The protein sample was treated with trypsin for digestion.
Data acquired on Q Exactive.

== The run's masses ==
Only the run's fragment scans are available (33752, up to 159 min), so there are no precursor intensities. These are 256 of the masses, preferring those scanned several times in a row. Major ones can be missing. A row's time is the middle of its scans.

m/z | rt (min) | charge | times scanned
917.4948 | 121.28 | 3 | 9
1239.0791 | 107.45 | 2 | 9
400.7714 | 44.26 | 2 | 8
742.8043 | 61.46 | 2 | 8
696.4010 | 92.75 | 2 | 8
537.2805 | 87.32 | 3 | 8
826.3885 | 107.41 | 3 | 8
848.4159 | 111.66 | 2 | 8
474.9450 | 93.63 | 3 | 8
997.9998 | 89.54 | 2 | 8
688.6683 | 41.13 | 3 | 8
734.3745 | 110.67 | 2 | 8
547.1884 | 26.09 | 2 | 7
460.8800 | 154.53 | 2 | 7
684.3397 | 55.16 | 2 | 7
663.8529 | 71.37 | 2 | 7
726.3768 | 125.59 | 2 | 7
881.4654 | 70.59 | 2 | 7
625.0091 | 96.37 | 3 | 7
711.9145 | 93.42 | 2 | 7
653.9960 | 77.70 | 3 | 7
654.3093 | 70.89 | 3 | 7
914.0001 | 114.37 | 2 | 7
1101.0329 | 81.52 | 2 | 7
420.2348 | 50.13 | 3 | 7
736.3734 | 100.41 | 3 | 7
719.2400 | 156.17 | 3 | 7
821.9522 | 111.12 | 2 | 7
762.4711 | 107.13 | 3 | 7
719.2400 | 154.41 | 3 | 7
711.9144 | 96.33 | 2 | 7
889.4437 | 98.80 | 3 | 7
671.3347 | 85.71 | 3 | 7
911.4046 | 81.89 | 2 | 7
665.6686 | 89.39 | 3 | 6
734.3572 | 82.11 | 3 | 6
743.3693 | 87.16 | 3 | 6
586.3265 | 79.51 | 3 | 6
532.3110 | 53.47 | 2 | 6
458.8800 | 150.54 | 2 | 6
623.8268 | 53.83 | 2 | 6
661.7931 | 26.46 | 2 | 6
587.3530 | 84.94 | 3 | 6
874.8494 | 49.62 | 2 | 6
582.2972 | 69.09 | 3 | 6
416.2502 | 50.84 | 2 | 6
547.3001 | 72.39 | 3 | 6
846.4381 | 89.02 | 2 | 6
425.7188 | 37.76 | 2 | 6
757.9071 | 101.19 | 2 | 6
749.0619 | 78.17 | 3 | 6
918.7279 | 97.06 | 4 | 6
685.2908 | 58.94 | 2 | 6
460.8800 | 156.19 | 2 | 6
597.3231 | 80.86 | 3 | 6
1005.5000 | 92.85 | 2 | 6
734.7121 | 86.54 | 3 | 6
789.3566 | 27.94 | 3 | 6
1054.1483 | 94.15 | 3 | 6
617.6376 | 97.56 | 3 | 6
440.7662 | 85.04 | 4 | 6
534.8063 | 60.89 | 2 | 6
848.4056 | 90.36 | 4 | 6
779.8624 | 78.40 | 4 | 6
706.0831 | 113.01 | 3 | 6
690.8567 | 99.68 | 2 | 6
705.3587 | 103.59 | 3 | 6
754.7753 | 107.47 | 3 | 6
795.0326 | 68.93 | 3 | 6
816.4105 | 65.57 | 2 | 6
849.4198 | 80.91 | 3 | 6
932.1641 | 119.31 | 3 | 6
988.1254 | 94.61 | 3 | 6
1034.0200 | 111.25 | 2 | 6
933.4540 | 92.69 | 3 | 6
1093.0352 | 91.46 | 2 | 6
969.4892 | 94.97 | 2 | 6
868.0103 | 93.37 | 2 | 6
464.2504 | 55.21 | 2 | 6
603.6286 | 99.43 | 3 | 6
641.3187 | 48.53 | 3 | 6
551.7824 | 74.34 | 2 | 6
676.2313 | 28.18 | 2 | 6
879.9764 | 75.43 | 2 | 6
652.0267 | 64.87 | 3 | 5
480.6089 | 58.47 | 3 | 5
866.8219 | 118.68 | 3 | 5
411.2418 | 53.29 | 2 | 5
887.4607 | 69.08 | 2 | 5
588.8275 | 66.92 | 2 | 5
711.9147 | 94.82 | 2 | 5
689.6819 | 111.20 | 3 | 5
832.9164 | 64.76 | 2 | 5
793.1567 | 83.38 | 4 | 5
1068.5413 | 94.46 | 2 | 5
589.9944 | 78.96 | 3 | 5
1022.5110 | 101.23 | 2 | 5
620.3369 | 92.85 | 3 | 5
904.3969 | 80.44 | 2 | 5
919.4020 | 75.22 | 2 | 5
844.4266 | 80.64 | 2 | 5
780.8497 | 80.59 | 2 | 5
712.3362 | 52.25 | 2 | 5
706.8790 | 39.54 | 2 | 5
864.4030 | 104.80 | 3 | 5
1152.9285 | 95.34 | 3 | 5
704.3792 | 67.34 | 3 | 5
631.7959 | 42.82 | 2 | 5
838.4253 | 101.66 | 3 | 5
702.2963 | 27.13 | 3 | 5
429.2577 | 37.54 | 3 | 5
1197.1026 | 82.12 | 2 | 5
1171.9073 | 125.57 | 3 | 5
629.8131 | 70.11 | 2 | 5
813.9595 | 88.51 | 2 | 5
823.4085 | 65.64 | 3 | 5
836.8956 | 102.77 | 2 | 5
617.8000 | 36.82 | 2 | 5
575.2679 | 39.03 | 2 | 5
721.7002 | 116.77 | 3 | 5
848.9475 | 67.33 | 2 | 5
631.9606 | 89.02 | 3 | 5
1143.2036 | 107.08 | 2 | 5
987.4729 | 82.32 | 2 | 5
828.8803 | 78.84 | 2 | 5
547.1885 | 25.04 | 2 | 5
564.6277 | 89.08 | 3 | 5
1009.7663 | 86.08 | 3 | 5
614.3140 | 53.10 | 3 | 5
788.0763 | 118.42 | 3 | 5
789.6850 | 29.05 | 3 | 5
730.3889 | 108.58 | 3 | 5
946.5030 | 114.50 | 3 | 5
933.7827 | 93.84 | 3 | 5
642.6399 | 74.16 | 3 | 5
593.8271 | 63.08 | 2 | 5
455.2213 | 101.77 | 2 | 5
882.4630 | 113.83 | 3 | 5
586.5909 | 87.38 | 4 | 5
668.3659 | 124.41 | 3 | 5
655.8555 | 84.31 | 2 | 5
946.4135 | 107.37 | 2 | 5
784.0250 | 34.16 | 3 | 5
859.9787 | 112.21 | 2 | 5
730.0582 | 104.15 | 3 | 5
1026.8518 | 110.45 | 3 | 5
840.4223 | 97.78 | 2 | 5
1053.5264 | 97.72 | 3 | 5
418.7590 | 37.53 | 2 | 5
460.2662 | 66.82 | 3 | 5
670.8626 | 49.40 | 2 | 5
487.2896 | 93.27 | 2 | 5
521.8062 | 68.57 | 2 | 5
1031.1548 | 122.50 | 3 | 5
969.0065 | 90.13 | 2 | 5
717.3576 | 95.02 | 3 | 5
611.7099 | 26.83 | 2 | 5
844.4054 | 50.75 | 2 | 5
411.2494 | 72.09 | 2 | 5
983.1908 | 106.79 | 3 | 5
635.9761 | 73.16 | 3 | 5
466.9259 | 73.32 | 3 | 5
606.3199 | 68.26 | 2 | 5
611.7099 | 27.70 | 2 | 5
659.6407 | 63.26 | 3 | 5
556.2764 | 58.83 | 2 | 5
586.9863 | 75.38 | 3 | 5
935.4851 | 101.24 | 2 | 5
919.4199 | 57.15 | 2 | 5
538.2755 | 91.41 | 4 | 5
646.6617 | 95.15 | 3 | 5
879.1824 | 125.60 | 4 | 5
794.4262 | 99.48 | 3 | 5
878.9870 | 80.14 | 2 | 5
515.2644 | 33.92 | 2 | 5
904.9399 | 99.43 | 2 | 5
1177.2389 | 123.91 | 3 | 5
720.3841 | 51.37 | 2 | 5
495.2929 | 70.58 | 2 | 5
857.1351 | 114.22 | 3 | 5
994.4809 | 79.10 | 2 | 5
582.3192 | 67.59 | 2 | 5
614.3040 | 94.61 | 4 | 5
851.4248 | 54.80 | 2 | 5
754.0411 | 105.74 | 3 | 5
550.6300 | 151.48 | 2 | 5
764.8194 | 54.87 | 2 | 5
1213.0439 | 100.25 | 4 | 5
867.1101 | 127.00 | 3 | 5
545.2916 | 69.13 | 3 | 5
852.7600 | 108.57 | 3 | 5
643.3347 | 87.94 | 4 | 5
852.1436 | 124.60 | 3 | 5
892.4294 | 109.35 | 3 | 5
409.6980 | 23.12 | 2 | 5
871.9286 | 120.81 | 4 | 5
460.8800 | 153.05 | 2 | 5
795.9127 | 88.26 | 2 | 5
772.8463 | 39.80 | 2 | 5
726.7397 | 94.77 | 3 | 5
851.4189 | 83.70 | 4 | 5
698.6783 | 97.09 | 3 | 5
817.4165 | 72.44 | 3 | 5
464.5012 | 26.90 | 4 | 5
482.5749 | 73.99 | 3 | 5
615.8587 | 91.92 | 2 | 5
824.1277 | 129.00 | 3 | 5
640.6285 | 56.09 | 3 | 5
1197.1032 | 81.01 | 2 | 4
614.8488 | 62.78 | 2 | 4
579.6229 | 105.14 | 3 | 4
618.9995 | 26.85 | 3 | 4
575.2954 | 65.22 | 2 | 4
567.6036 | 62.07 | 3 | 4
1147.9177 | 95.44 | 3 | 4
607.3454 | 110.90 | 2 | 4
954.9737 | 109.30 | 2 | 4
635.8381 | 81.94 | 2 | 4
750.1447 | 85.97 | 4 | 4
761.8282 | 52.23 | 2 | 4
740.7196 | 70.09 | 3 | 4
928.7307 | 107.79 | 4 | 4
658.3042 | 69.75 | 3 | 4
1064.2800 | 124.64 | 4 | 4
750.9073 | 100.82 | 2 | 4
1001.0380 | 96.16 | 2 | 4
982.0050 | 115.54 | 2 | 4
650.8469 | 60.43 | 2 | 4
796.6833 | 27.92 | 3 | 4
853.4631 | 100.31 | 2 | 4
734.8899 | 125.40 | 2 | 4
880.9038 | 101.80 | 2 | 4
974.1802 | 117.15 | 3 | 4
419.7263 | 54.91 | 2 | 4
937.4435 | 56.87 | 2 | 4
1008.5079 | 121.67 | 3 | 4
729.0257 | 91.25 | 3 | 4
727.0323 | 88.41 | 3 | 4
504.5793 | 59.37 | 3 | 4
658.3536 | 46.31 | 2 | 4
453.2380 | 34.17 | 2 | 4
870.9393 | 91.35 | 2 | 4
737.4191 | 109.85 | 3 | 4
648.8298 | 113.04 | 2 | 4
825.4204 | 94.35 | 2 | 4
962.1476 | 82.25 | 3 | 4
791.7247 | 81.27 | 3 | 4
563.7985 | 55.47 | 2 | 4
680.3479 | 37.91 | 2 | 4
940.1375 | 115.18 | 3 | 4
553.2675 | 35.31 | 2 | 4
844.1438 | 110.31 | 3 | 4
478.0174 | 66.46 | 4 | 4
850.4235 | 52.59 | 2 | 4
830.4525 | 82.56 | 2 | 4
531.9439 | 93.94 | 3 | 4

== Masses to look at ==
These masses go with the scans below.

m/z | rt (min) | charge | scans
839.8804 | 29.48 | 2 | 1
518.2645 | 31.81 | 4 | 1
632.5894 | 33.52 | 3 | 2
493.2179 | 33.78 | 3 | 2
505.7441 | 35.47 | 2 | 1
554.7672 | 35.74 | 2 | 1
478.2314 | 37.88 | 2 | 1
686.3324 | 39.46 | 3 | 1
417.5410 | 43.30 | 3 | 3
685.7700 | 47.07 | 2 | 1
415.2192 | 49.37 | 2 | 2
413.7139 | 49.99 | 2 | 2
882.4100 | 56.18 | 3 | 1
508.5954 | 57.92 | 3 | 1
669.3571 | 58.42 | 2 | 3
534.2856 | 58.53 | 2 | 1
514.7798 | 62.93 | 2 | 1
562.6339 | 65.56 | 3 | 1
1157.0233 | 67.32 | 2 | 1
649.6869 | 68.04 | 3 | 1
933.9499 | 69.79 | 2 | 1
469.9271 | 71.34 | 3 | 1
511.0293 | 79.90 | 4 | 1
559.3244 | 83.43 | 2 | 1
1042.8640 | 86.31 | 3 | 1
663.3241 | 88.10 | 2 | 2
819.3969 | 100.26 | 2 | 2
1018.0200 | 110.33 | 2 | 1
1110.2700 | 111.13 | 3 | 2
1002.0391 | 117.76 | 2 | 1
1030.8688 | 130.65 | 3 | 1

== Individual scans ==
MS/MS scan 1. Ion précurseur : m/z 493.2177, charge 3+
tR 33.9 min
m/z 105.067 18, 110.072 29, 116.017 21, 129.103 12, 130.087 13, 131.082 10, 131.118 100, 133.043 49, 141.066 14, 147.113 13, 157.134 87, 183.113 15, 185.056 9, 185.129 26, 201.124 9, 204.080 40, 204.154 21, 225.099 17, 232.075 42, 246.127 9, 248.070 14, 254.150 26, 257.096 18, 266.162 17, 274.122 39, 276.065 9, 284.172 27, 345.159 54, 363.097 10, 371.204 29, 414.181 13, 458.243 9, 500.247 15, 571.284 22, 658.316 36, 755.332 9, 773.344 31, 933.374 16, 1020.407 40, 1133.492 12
First choice: LC[Carbamidomethyl]ALSC[Carbamidomethyl]DSAESHK
Certainty: 0.99
Annotated peaks:
y1: 147.113
y2: 284.172
y3: 371.204
y4: 500.247
y5: 571.284
y6: 658.316
y7: 773.344
y8: 933.374
y9: 1020.407
y10: 1133.492
b2: 274.122
b3: 345.159
b4: 458.243
y1-18: 129.103
y1-17: 130.087
y2-18: 266.162
y7-18: 755.332
a2: 246.127
internal-AL-28: 157.134
internal-LS-18: 183.113
internal-AL: 185.129
internal-LS: 201.124
internal-C[Carbamidomethyl]A-28: 204.080
internal-SH: 225.099
internal-C[Carbamidomethyl]A: 232.075
internal-SC[Carbamidomethyl]: 248.070
internal-C[Carbamidomethyl]D: 276.065
internal-SC[Carbamidomethyl]D: 363.097
immonium H: 110.072
immonium C(cam): 133.043

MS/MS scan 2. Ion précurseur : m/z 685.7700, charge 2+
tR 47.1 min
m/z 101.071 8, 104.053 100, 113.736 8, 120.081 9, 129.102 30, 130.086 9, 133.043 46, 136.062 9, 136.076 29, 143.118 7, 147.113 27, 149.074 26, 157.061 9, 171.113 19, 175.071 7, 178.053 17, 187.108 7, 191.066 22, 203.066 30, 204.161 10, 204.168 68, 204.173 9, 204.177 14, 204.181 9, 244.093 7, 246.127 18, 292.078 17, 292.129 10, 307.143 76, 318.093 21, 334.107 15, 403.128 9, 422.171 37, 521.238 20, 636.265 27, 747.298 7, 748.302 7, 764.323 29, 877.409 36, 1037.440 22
First choice: SDMC[Carbamidomethyl]LQDVDC[Carbamidomethyl]K
Certainty: 0.90
Annotated peaks:
y1: 147.113
y2: 307.143
y3: 422.171
y4: 521.238
y5: 636.265
y6: 764.323
y7: 877.409
y8: 1037.440
b2: 203.066
b3: 334.107
y1-18: 129.102
y1-17: 130.086
y6-17: 747.298
a2: 175.071
internal-QD: 244.093
internal-MC[Carbamidomethyl]: 292.078
immonium Q: 101.071
immonium M: 104.053
immonium C(cam): 133.043

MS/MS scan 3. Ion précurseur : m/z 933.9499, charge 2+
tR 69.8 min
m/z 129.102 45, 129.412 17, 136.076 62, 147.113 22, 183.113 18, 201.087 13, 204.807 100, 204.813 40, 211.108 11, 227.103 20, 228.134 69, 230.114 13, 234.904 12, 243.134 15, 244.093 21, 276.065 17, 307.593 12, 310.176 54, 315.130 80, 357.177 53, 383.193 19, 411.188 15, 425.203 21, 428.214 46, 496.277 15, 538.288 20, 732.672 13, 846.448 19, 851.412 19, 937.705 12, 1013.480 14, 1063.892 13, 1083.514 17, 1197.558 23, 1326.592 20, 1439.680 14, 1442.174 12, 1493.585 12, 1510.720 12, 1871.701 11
First choice: LNEALENAC[Carbamidomethyl]TNVLDYK
Certainty: 0.99
Annotated peaks:
y1: 147.113
y2: 310.176
y3: 425.203
y4: 538.288
y9: 1083.514
y10: 1197.558
y11: 1326.592
y12: 1439.680
y13: 1510.720
b2: 228.134
b3: 357.177
b4: 428.214
y1-18: 129.102
b2-17: 211.108
b4-17: 411.188
internal-EA: 201.087
internal-LE: 243.134
internal-NE: 244.093
internal-NEA: 315.130
immonium Y: 136.076

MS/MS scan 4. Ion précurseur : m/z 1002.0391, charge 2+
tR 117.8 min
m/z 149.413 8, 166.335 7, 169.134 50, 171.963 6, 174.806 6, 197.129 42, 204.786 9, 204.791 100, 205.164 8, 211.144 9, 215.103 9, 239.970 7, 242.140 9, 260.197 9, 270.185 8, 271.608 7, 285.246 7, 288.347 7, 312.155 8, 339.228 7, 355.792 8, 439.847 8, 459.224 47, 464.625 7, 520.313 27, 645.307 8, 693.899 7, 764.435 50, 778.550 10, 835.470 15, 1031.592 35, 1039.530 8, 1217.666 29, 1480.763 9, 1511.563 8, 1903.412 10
First choice: VN[Deamidated]IPVFDWPVAPFPYLK
Certainty: 0.90
Annotated peaks:
y2: 260.197
y4: 520.313
y6: 764.435
y7: 835.470
y9: 1031.592
y10: 1217.666
b2: 215.103
internal-PVFD: 459.224
internal-PVFDW: 645.307

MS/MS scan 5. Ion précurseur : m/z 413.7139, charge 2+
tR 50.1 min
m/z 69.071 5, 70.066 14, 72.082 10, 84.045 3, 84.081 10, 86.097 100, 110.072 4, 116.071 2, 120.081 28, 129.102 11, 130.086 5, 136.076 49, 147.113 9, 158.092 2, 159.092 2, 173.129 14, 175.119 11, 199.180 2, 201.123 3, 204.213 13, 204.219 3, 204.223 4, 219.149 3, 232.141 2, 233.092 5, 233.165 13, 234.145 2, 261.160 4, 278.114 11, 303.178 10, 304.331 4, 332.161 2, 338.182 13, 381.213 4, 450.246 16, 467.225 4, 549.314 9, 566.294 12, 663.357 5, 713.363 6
First choice: YNVFAGR
Certainty: 0.99
Annotated peaks:
y1: 175.119
y2: 232.141
y3: 303.178
y4: 450.246
y5: 549.314
y6: 663.357
b2: 278.114
y1-17: 158.092
immonium V: 72.082
immonium F: 120.081
immonium Y: 136.076

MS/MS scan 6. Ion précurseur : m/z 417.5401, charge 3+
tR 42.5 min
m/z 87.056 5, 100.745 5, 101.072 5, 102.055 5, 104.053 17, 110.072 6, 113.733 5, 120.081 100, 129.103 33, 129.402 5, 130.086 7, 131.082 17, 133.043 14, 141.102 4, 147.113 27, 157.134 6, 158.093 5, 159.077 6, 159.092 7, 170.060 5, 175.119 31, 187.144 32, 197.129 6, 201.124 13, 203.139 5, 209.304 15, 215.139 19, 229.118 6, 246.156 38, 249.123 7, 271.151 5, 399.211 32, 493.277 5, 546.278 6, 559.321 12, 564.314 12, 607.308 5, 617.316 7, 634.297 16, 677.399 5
First choice: RNQFAC[Carbamidomethyl]LDAR
Certainty: 0.90
Annotated peaks:
y1: 175.119
y2: 246.156
y5: 634.297
b2: 271.151
b3: 399.211
b4: 546.278
b5: 617.316
y1-17: 158.093
internal-LD-28: 201.124
internal-LD: 229.118
immonium N: 87.056
immonium Q: 101.072
immonium F: 120.081
immonium C(cam): 133.043

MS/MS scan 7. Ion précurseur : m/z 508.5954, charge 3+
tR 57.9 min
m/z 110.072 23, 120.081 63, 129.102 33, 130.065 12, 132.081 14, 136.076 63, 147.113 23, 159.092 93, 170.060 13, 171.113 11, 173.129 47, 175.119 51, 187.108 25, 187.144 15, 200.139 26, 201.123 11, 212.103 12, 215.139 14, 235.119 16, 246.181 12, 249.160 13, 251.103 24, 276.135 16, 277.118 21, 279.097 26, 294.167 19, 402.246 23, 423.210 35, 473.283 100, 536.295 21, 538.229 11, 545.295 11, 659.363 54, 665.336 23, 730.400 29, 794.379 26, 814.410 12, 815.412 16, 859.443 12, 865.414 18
First choice: RHELEEAWANLR
Certainty: 0.99
Annotated peaks:
y1: 175.119
y3: 402.246
y4: 473.283
y5: 659.363
y6: 730.400
y7: 859.443
b2: 294.167
b3: 423.210
b4: 536.295
b5: 665.336
b6: 794.379
b7: 865.414
immonium H: 110.072
immonium W: 159.092

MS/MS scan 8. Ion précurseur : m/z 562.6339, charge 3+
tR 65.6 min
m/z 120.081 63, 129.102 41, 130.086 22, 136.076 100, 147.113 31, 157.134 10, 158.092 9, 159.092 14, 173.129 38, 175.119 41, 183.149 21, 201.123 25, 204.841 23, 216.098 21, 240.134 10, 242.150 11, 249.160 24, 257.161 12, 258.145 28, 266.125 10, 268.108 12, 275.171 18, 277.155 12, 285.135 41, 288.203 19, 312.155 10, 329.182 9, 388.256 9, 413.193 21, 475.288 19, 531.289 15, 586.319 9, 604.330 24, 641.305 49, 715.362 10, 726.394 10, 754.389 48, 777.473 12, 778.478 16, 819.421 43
First choice: FHQLDILSQESIQK
Certainty: 0.99
Annotated peaks:
y1: 147.113
y2: 275.171
y3: 388.256
y4: 475.288
y5: 604.330
y7: 819.421
b2: 285.135
b3: 413.193
b5: 641.305
b6: 754.389
y1-18: 129.102
y1-17: 130.086
y2-18: 257.161
y2-17: 258.145
y5-18: 586.319
y6-17: 715.362
a6: 726.394
internal-LS-28: 173.129
internal-LS: 201.123
internal-SQ: 216.098
internal-QL: 242.150
internal-HQ: 266.125
internal-LSQ: 329.182
immonium F: 120.081

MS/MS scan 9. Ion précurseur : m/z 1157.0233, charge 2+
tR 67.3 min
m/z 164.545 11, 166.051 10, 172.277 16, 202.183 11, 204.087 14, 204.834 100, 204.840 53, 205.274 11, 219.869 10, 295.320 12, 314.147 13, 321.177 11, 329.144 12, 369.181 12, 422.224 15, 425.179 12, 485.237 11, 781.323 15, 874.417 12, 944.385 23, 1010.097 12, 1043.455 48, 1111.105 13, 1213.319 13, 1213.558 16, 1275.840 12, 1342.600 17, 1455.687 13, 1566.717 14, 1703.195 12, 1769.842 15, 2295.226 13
First choice: VDNSEGQQIEAVVYDEDTSSK
Certainty: 0.90
Annotated peaks:
y3: 321.177
y4: 422.224
y7: 781.323
y8: 944.385
y9: 1043.455
y11: 1213.558
y12: 1342.600
y13: 1455.687
b3: 329.144
y14-17: 1566.717
internal-GQQ: 314.147

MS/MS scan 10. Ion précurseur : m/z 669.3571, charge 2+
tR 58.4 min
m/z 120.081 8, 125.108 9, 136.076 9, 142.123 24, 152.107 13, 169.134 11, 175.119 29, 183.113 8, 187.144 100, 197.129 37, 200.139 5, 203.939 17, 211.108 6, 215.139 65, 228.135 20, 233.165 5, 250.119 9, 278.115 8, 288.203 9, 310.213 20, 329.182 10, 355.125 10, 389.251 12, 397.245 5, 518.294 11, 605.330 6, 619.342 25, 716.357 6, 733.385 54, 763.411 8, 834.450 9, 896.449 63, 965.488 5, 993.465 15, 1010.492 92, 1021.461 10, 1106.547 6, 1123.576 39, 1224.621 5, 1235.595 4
First choice: LTINYNTETIR
Certainty: 0.99
Annotated peaks:
y1: 175.119
y2: 288.203
y3: 389.251
y4: 518.294
y5: 619.342
y6: 733.385
y7: 896.449
y8: 1010.492
y9: 1123.576
y10: 1224.621
b2: 215.139
b5: 605.330
y6-17: 716.357
y8-17: 993.465
y9-17: 1106.547
b2-18: 197.129
b3-18: 310.213
a2: 187.144
internal-IN-28: 200.139
internal-IN: 228.135
internal-NY-28: 250.119
internal-NY: 278.115
internal-TIN: 329.182
immonium Y: 136.076

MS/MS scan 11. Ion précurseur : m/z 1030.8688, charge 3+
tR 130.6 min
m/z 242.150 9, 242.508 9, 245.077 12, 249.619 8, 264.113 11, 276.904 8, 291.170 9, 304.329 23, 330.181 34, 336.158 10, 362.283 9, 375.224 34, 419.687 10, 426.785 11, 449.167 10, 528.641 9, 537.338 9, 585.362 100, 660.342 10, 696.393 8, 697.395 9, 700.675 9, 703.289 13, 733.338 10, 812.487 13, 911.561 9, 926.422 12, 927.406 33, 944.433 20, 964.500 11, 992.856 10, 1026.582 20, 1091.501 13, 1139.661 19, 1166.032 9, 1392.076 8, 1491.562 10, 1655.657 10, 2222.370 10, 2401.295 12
First choice: QIASSEDNVFISVGFDELLDVVQPIVEK
Certainty: 0.90
Annotated peaks:
y3: 375.224
y5: 585.362
y7: 812.487
y8: 911.561
y9: 1026.582
y10: 1139.661
b2: 242.150
b9: 944.433
b10: 1091.501
y6-17: 696.393
b9-18: 926.422
b9-17: 927.406
internal-ED: 245.077
internal-GFDE: 449.167

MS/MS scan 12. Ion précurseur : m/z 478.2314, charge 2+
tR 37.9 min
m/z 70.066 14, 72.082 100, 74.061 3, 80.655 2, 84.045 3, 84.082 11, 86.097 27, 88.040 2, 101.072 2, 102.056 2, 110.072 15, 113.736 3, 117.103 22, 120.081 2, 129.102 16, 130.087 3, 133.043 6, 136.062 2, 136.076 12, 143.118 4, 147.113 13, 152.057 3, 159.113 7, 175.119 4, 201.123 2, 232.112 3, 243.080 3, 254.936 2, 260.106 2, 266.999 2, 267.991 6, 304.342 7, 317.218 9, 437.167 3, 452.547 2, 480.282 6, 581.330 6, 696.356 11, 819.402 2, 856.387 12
First choice: VC[Carbamidomethyl]DTYGIK
Certainty: 0.99
Annotated peaks:
y1: 147.113
y3: 317.218
y4: 480.282
y5: 581.330
y6: 696.356
y7: 856.387
b2: 260.106
y1-18: 129.102
y1-17: 130.087
a2: 232.112
internal-DTYG: 437.167
immonium V: 72.082
immonium T: 74.061
immonium K-17: 84.082
immonium L/I: 86.097
immonium D: 88.040
immonium C(cam): 133.043
immonium Y: 136.076

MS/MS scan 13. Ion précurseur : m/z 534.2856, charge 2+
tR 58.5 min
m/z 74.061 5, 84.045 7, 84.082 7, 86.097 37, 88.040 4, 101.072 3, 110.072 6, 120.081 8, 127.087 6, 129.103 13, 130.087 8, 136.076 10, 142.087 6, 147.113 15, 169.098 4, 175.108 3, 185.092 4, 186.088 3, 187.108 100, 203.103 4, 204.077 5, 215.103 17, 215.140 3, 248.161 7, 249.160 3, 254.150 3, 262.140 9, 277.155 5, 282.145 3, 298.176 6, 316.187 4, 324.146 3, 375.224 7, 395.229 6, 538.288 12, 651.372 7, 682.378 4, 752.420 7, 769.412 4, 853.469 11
First choice: DVTTIYLDK
Certainty: 0.99
Annotated peaks:
y1: 147.113
y2: 262.140
y3: 375.224
y4: 538.288
y5: 651.372
y6: 752.420
y7: 853.469
b2: 215.103
y1-18: 129.103
y1-17: 130.087
a1: 88.040
a2: 187.108
internal-TT-28: 175.108
internal-TT-18: 185.092
internal-TT: 203.103
internal-TI: 215.140
internal-IY-28: 249.160
internal-IY: 277.155
internal-TTI-18: 298.176
internal-TTI: 316.187
immonium T: 74.061
immonium K-17: 84.082
immonium L/I: 86.097
immonium Y: 136.076

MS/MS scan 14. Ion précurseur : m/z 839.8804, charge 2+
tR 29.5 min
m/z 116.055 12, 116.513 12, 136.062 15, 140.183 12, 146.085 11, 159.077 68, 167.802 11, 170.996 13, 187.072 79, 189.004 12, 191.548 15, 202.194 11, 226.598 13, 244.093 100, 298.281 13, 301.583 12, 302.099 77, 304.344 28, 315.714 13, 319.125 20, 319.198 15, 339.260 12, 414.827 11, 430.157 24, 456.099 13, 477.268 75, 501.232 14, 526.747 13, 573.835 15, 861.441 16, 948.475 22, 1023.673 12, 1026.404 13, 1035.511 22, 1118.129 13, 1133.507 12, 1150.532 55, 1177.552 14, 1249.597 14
First choice: DADQVDSSNNGVGTATK
Certainty: 0.99
Annotated peaks:
y3: 319.198
y5: 477.268
y9: 861.441
y10: 948.475
y11: 1035.511
y12: 1150.532
y13: 1249.597
b2: 187.072
b3: 302.099
b4: 430.157
y12-17: 1133.507
a2: 159.077
internal-DQ: 244.093

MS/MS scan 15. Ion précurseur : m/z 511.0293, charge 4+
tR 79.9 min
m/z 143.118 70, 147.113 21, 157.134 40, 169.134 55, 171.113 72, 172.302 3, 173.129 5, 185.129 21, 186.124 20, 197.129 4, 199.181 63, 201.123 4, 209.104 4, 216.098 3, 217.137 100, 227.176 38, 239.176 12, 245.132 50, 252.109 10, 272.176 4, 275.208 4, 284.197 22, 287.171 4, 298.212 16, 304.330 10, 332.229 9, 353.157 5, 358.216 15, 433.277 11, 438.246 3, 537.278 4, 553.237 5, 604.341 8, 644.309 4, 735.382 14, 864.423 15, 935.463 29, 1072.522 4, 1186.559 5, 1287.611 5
First choice: VAILMLLTNHAEMGNTGKK
Certainty: 0.99
Annotated peaks:
y1: 147.113
y2: 275.208
y3: 332.229
y4: 433.277
y6: 604.341
y7: 735.382
y8: 864.423
y9: 935.463
y10: 1072.522
y11: 1186.559
y12: 1287.611
y12(2+): 644.309
b2: 171.113
b3: 284.197
a2: 143.118
internal-TGK: 287.171
internal-AIL: 298.212
internal-TNH: 353.157
internal-ILM: 358.216

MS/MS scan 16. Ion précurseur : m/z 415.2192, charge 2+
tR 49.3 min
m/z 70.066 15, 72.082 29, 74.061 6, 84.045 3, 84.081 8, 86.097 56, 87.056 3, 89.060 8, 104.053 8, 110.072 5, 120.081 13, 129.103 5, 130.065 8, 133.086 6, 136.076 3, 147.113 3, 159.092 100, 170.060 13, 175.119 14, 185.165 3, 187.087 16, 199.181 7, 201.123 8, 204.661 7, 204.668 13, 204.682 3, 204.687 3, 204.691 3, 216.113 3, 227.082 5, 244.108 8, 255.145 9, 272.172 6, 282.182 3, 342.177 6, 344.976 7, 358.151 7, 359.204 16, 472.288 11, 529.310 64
First choice: GGWGISPR
Certainty: 0.90
Annotated peaks:
y1: 175.119
y2: 272.172
y3: 359.204
y4: 472.288
y5: 529.310
b4: 358.151
y2-17: 255.145
y3-17: 342.177
a2: 87.056
internal-IS: 201.123
internal-GW-28: 216.113
internal-GW: 244.108
immonium P: 70.066
immonium L/I: 86.097
immonium W: 159.092

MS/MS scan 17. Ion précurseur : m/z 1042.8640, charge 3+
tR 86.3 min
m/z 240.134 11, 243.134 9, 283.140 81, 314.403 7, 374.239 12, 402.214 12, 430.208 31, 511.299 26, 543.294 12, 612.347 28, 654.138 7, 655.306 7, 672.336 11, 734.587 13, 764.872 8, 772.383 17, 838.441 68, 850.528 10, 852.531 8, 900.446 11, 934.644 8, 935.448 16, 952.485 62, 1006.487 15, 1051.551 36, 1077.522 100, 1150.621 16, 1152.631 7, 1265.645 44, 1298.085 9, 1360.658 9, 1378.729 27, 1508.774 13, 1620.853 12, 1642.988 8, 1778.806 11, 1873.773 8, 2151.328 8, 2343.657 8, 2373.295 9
First choice: KQTLDDAYAAPANFLEIDVVNPETHGLGK
Certainty: 0.99
Annotated peaks:
y4: 374.239
y5: 511.299
y6: 612.347
y8: 838.441
y9: 952.485
y10: 1051.551
y11: 1150.621
y12: 1265.645
y13: 1378.729
y15: 1620.853
b7: 772.383
b8: 935.448
b9: 1006.487
b10: 1077.522
b2-17: 240.134
internal-LE: 243.134
internal-PAN: 283.140
internal-PANF: 430.208
internal-PANFL: 543.294
internal-PANFLE: 672.336

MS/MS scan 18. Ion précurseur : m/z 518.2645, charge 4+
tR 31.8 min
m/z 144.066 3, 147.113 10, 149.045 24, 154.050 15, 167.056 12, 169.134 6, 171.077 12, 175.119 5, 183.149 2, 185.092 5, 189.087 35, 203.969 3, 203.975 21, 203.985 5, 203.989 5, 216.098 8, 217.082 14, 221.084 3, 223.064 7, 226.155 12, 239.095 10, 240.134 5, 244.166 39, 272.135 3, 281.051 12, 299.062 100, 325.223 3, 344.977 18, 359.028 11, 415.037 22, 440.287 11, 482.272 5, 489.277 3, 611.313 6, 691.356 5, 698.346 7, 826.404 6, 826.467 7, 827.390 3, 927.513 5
First choice: SEDRPIESQTTEEKPVPK
Certainty: 0.90
Annotated peaks:
y1: 147.113
y2: 244.166
y4: 440.287
y7: 826.467
y8: 927.513
b2: 217.082
b6: 698.346
b7: 827.390
y2-18: 226.155
y3-18: 325.223
a2: 189.087
internal-DRPI: 482.272

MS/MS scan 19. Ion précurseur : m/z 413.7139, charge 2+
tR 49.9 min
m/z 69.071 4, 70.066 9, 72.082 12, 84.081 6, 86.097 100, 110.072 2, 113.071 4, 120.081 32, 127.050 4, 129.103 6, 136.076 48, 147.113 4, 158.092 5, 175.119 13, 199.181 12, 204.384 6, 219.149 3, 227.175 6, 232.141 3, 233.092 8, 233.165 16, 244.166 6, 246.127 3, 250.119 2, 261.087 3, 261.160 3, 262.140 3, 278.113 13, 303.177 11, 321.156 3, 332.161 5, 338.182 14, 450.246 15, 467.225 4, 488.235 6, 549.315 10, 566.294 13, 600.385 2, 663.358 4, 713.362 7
Same precursor as scan 5 and at about the same time. Shared peaks include scan 5's b2, y1, y2, y3, y4, y5 and y6.
First choice: YNVFAGR
Certainty: 0.99
Annotated peaks:
y1: 175.119
y2: 232.141
y3: 303.177
y4: 450.246
y5: 549.315
y6: 663.358
b2: 278.113
y1-17: 158.092
b2-17: 261.087
a2: 250.119
immonium V: 72.082
immonium F: 120.081
immonium Y: 136.076

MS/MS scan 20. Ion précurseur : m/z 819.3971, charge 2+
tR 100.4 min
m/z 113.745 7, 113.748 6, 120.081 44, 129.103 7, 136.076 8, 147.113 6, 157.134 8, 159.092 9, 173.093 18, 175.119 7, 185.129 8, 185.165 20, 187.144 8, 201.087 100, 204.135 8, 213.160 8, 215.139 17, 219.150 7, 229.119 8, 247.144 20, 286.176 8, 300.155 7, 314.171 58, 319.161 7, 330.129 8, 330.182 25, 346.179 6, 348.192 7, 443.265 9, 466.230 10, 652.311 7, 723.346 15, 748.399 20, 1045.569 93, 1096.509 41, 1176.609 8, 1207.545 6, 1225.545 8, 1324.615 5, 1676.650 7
First choice: AEIVEPFEAWFDGK
Certainty: 0.99
Annotated peaks:
y1: 147.113
y2: 204.135
y3: 319.161
y4: 466.230
y5: 652.311
y6: 723.346
y9: 1096.509
y10: 1225.545
y11: 1324.615
b2: 201.087
b3: 314.171
y1-18: 129.103
y10-18: 1207.545
a2: 173.093
a3: 286.176
internal-IV-28: 185.165
internal-IV: 213.160
internal-VE: 229.119
immonium F: 120.081
immonium W: 159.092

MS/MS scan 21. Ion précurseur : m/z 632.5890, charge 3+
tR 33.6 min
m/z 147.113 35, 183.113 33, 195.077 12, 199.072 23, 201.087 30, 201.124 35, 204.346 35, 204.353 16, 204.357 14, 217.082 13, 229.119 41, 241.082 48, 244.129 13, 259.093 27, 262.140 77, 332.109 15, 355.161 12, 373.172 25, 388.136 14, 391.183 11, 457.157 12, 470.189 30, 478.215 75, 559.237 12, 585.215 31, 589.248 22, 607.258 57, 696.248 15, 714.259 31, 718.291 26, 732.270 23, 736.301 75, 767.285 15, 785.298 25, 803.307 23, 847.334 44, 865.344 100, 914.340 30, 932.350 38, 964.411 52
First choice: EDKDDEAEVEEESEDK
Certainty: 0.99
Annotated peaks:
y1: 147.113
y2: 262.140
y3: 391.183
y4: 478.215
y5: 607.258
y6: 736.301
y7: 865.344
y8: 964.411
b3: 373.172
b6: 732.270
b7: 803.307
b8: 932.350
y2-18: 244.129
y5-18: 589.248
y6-18: 718.291
y7-18: 847.334
b3-18: 355.161
b4-18: 470.189
b5-18: 585.215
b6-18: 714.259
b7-18: 785.298
b8-18: 914.340
a2: 217.082
internal-EA: 201.087
internal-EV-28: 201.124
internal-EV: 229.119
internal-EE-18: 241.082
internal-EE: 259.093
internal-SED: 332.109
internal-EEE: 388.136

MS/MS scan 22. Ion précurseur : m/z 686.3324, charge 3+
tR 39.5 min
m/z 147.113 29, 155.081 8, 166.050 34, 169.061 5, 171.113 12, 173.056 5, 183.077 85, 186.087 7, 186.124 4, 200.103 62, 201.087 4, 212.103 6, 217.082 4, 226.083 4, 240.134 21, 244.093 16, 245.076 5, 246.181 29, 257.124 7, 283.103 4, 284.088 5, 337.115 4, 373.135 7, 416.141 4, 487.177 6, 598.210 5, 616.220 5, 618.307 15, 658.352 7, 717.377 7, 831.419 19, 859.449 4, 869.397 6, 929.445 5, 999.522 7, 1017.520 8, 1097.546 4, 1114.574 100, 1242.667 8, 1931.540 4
First choice: AQGDENAEKPSVNVNEEVK
Certainty: 0.99
Annotated peaks:
y1: 147.113
y2: 246.181
y5: 618.307
y6: 717.377
y7: 831.419
y9: 1017.520
y10: 1114.574
y11: 1242.667
y17(2+): 929.445
b2: 200.103
b3: 257.124
y10-17: 1097.546
b2-17: 183.077
b6-17: 598.210
internal-GD: 173.056
internal-QG: 186.087
internal-AE: 201.087
internal-DE-28: 217.082
internal-EN-18: 226.083
internal-EN: 244.093
internal-DE: 245.076
internal-NEE: 373.135
internal-GDEN: 416.141

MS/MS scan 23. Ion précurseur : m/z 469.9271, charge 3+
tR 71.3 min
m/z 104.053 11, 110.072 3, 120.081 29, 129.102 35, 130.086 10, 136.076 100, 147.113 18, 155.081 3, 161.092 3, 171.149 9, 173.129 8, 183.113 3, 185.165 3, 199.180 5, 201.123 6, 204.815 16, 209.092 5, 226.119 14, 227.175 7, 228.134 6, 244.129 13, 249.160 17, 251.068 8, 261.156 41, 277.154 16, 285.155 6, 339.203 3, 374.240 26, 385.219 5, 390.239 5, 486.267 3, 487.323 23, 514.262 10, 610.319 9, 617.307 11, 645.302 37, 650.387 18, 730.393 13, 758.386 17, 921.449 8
First choice: LDREMLYLLNK
Certainty: 0.99
Annotated peaks:
y1: 147.113
y2: 261.156
y3: 374.240
y4: 487.323
y5: 650.387
b3: 385.219
b4: 514.262
b5: 645.302
b6: 758.386
b7: 921.449
y1-18: 129.102
y1-17: 130.086
y2-17: 244.129
a2: 201.123
a4: 486.267
a5: 617.307
a6: 730.393
internal-LL-28: 199.180
internal-LL: 227.175
internal-LN: 228.134
internal-LY-28: 249.160
internal-LY: 277.154
internal-LYL: 390.239
immonium M: 104.053
immonium Y: 136.076

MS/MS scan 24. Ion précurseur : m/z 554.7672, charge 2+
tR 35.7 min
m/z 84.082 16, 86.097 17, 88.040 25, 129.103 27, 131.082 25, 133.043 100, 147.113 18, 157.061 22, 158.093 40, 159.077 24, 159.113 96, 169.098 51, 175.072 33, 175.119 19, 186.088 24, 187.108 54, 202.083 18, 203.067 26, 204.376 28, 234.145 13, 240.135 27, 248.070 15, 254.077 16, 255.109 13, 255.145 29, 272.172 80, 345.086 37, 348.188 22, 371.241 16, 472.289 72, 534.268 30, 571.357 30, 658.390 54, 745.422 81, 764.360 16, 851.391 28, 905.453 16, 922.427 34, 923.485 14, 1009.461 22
First choice: DSC[Carbamidomethyl]SSVTVPR selected as M+1
Certainty: 0.90
Annotated peaks:
y1: 175.119
y2: 272.172
y3: 371.241
y4: 472.289
y5: 571.357
y6: 658.390
y7: 745.422
y8: 905.453
b2: 203.067
y1-17: 158.093
y2-17: 255.145
b3-18: 345.086
a1: 88.040
a2: 175.072
internal-SV-28: 159.113
internal-SV-18: 169.098
internal-SV: 187.108
internal-SC[Carbamidomethyl]: 248.070
immonium C(cam): 133.043

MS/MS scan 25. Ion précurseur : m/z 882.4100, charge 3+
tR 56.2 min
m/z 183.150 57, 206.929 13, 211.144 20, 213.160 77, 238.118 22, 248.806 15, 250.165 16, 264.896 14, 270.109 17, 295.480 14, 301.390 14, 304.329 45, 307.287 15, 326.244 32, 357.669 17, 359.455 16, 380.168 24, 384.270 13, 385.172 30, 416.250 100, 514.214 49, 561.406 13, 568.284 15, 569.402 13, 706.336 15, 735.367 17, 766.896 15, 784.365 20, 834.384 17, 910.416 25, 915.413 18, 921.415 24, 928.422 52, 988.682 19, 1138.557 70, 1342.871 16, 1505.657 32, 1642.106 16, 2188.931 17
First choice: ESEKDEPLPLPSAEEASSSDEPATK selected as M+2
Certainty: 0.60
Alternatives: none of these [0.40]
Annotated peaks:
y4: 416.250
y8: 834.384
y9: 921.415
y15: 1505.657
b8: 928.422
b10: 1138.557
b8-18: 910.416
internal-PSAE: 385.172
internal-PSAEE: 514.214

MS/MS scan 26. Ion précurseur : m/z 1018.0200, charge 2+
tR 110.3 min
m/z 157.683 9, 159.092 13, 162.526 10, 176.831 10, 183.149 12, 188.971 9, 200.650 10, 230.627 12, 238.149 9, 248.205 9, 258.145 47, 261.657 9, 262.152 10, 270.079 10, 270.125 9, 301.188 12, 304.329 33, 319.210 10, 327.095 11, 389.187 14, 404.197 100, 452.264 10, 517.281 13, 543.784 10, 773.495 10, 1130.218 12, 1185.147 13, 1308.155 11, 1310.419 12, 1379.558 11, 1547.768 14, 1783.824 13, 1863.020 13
First choice: SGIMVMLSQLTLDELPC[Carbamidomethyl]K
Certainty: 0.90
Annotated peaks:
y3: 404.197
y4: 517.281
b3: 258.145
b4: 389.187

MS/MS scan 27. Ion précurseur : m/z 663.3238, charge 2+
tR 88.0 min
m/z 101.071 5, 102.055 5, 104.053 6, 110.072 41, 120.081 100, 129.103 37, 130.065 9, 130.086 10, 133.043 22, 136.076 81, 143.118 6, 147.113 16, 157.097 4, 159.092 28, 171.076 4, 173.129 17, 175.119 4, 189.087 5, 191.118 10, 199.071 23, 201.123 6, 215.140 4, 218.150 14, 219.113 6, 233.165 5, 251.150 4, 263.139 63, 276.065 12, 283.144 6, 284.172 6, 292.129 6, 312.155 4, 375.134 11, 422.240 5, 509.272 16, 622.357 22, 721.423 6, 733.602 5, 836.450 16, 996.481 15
First choice: ESLC[Carbamidomethyl]DVISGFAK
Certainty: 0.99
Annotated peaks:
y1: 147.113
y2: 218.150
y4: 422.240
y5: 509.272
y6: 622.357
y7: 721.423
y8: 836.450
y9: 996.481
y1-18: 129.103
y1-17: 130.086
y2-17: 201.123
b2-18: 199.071
b3-18: 312.155
a1: 102.055
a2: 189.087
internal-SGF: 292.129
internal-C[Carbamidomethyl]DV: 375.134
immonium F: 120.081
immonium C(cam): 133.043

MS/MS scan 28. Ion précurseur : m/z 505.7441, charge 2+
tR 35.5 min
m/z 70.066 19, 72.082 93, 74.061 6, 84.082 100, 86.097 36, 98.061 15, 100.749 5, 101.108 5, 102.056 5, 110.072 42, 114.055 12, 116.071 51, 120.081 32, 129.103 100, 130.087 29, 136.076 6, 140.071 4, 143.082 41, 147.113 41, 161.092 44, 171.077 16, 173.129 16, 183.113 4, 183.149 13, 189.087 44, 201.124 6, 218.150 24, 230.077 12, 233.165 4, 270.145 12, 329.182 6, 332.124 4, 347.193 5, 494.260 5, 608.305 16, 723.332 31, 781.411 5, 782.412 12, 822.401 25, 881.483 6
First choice: STVDNFEAK
Certainty: 0.99
Annotated peaks:
y1: 147.113
y2: 218.150
y3: 347.193
y4: 494.260
y5: 608.305
y6: 723.332
y7: 822.401
b2: 189.087
y1-18: 129.103
y1-17: 130.087
y2-17: 201.124
y3-18: 329.182
b2-18: 171.077
b3-18: 270.145
a2: 161.092
internal-DN: 230.077
immonium V: 72.082
immonium T: 74.061
immonium K-17: 84.082
immonium K: 101.108
immonium E: 102.056
immonium F: 120.081

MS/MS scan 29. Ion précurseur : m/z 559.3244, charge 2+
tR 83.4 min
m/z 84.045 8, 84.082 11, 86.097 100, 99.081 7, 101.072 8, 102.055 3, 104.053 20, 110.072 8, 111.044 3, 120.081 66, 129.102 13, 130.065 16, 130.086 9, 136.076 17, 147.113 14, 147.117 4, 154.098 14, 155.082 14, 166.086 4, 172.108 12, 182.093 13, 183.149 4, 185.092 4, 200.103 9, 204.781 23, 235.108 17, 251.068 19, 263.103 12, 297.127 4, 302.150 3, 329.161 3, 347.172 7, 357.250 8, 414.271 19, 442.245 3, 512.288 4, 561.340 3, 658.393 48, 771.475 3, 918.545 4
First choice: QAFIPFGPIK
Certainty: 0.99
Annotated peaks:
y1: 147.113
y3: 357.250
y4: 414.271
y5: 561.340
y6: 658.393
y7: 771.475
y8: 918.545
b2: 200.103
b3: 347.172
y1-18: 129.102
y1-17: 130.086
b2-18: 182.093
b3-18: 329.161
b4-18: 442.245
a1: 101.072
a2: 172.108
internal-GP: 155.082
internal-PFG: 302.150
internal-PFGPI: 512.288
immonium Q-17: 84.045
immonium K-17: 84.082
immonium L/I: 86.097
immonium F: 120.081

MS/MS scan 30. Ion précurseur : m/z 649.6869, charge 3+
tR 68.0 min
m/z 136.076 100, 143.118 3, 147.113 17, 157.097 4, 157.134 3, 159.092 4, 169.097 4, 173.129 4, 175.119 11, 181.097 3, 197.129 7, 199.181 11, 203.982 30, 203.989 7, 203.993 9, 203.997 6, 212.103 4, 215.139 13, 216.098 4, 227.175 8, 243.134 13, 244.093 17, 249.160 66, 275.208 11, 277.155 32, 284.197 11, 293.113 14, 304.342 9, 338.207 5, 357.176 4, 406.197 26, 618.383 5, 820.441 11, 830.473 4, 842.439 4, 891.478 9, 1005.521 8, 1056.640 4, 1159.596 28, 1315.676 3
First choice: LYEILGVGPNASDTEIKK
Certainty: 0.99
Annotated peaks:
y1: 147.113
y2: 275.208
y5: 618.383
y7: 820.441
y8: 891.478
y9: 1005.521
y11: 1159.596
y13: 1315.676
b2: 277.155
b3: 406.197
a2: 249.160
internal-GV: 157.097
internal-IL-28: 199.181
internal-PN: 212.103
internal-EI-28: 215.139
internal-IL: 227.175
internal-EI: 243.134
internal-ILG: 284.197
internal-YE: 293.113
immonium Y: 136.076

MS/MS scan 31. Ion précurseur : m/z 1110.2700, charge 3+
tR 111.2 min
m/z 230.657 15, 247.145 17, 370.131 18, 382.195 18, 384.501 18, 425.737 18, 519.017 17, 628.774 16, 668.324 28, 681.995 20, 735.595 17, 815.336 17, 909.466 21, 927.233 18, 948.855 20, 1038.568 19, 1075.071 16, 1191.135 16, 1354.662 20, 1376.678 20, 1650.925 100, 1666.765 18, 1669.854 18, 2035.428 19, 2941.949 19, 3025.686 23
First choice: LQPPSGSELPAYNPILPPSAITQVMLIANPAK selected as M+1
Certainty: 0.45
Alternatives: LQPPSGSELPAYN[Deamidated]PILPPSAITQVMLIANPAK [0.15]; none of these [0.40]
The 1 Da shift has two readings: isotope or deamidation.
Annotated peaks for the leading candidate:
y16: 1650.925
b9: 909.466
b13: 1354.662

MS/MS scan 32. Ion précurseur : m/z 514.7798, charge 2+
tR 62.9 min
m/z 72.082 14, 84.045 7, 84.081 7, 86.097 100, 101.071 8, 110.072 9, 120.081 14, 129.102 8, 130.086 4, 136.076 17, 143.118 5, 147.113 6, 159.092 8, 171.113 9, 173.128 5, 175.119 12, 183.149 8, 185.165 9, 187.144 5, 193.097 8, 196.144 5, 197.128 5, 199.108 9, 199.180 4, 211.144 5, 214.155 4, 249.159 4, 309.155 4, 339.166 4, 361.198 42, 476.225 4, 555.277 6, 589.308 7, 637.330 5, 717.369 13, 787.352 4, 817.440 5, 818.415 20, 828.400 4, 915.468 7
First choice: IPTQLDWR
Certainty: 0.99
Annotated peaks:
y1: 175.119
y2: 361.198
y3: 476.225
y4: 589.308
y5: 717.369
y6: 818.415
y7: 915.468
b2: 211.144
a2: 183.149
internal-PT-28: 171.113
internal-PT: 199.108
internal-PTQLD: 555.277
immonium Q-17: 84.045
immonium L/I: 86.097
immonium Q: 101.071
immonium W: 159.092

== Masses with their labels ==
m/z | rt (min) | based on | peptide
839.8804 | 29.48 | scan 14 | DADQVDSSNNGVGTATK
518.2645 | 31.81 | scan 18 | SEDRPIESQTTEEKPVPK
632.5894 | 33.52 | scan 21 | EDKDDEAEVEEESEDK
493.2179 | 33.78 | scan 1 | LC[Carbamidomethyl]ALSC[Carbamidomethyl]DSAESHK
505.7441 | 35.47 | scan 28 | STVDNFEAK
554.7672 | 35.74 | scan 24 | DSC[Carbamidomethyl]SSVTVPR selected as M+1
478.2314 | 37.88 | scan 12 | VC[Carbamidomethyl]DTYGIK
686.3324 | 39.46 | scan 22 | AQGDENAEKPSVNVNEEVK
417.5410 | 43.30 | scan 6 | RNQFAC[Carbamidomethyl]LDAR
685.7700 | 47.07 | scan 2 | SDMC[Carbamidomethyl]LQDVDC[Carbamidomethyl]K
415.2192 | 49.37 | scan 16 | GGWGISPR
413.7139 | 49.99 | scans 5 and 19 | YNVFAGR
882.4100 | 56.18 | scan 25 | ESEKDEPLPLPSAEEASSSDEPATK selected as M+2 (uncertain)
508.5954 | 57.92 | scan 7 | RHELEEAWANLR
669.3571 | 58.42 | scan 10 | LTINYNTETIR
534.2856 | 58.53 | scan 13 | DVTTIYLDK
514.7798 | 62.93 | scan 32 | IPTQLDWR
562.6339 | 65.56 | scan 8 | FHQLDILSQESIQK
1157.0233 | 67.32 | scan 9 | VDNSEGQQIEAVVYDEDTSSK
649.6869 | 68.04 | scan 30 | LYEILGVGPNASDTEIKK
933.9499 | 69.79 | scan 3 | LNEALENAC[Carbamidomethyl]TNVLDYK
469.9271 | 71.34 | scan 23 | LDREMLYLLNK
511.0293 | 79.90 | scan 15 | VAILMLLTNHAEMGNTGKK
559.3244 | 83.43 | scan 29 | QAFIPFGPIK
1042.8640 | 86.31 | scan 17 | KQTLDDAYAAPANFLEIDVVNPETHGLGK
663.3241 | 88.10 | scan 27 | ESLC[Carbamidomethyl]DVISGFAK
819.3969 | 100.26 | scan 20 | AEIVEPFEAWFDGK
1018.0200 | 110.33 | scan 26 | SGIMVMLSQLTLDELPC[Carbamidomethyl]K
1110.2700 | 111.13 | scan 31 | LQPPSGSELPAYNPILPPSAITQVMLIANPAK selected as M+1 (only a guess)
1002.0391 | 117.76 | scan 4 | VN[Deamidated]IPVFDWPVAPFPYLK
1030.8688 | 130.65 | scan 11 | QIASSEDNVFISVGFDELLDVVQPIVEK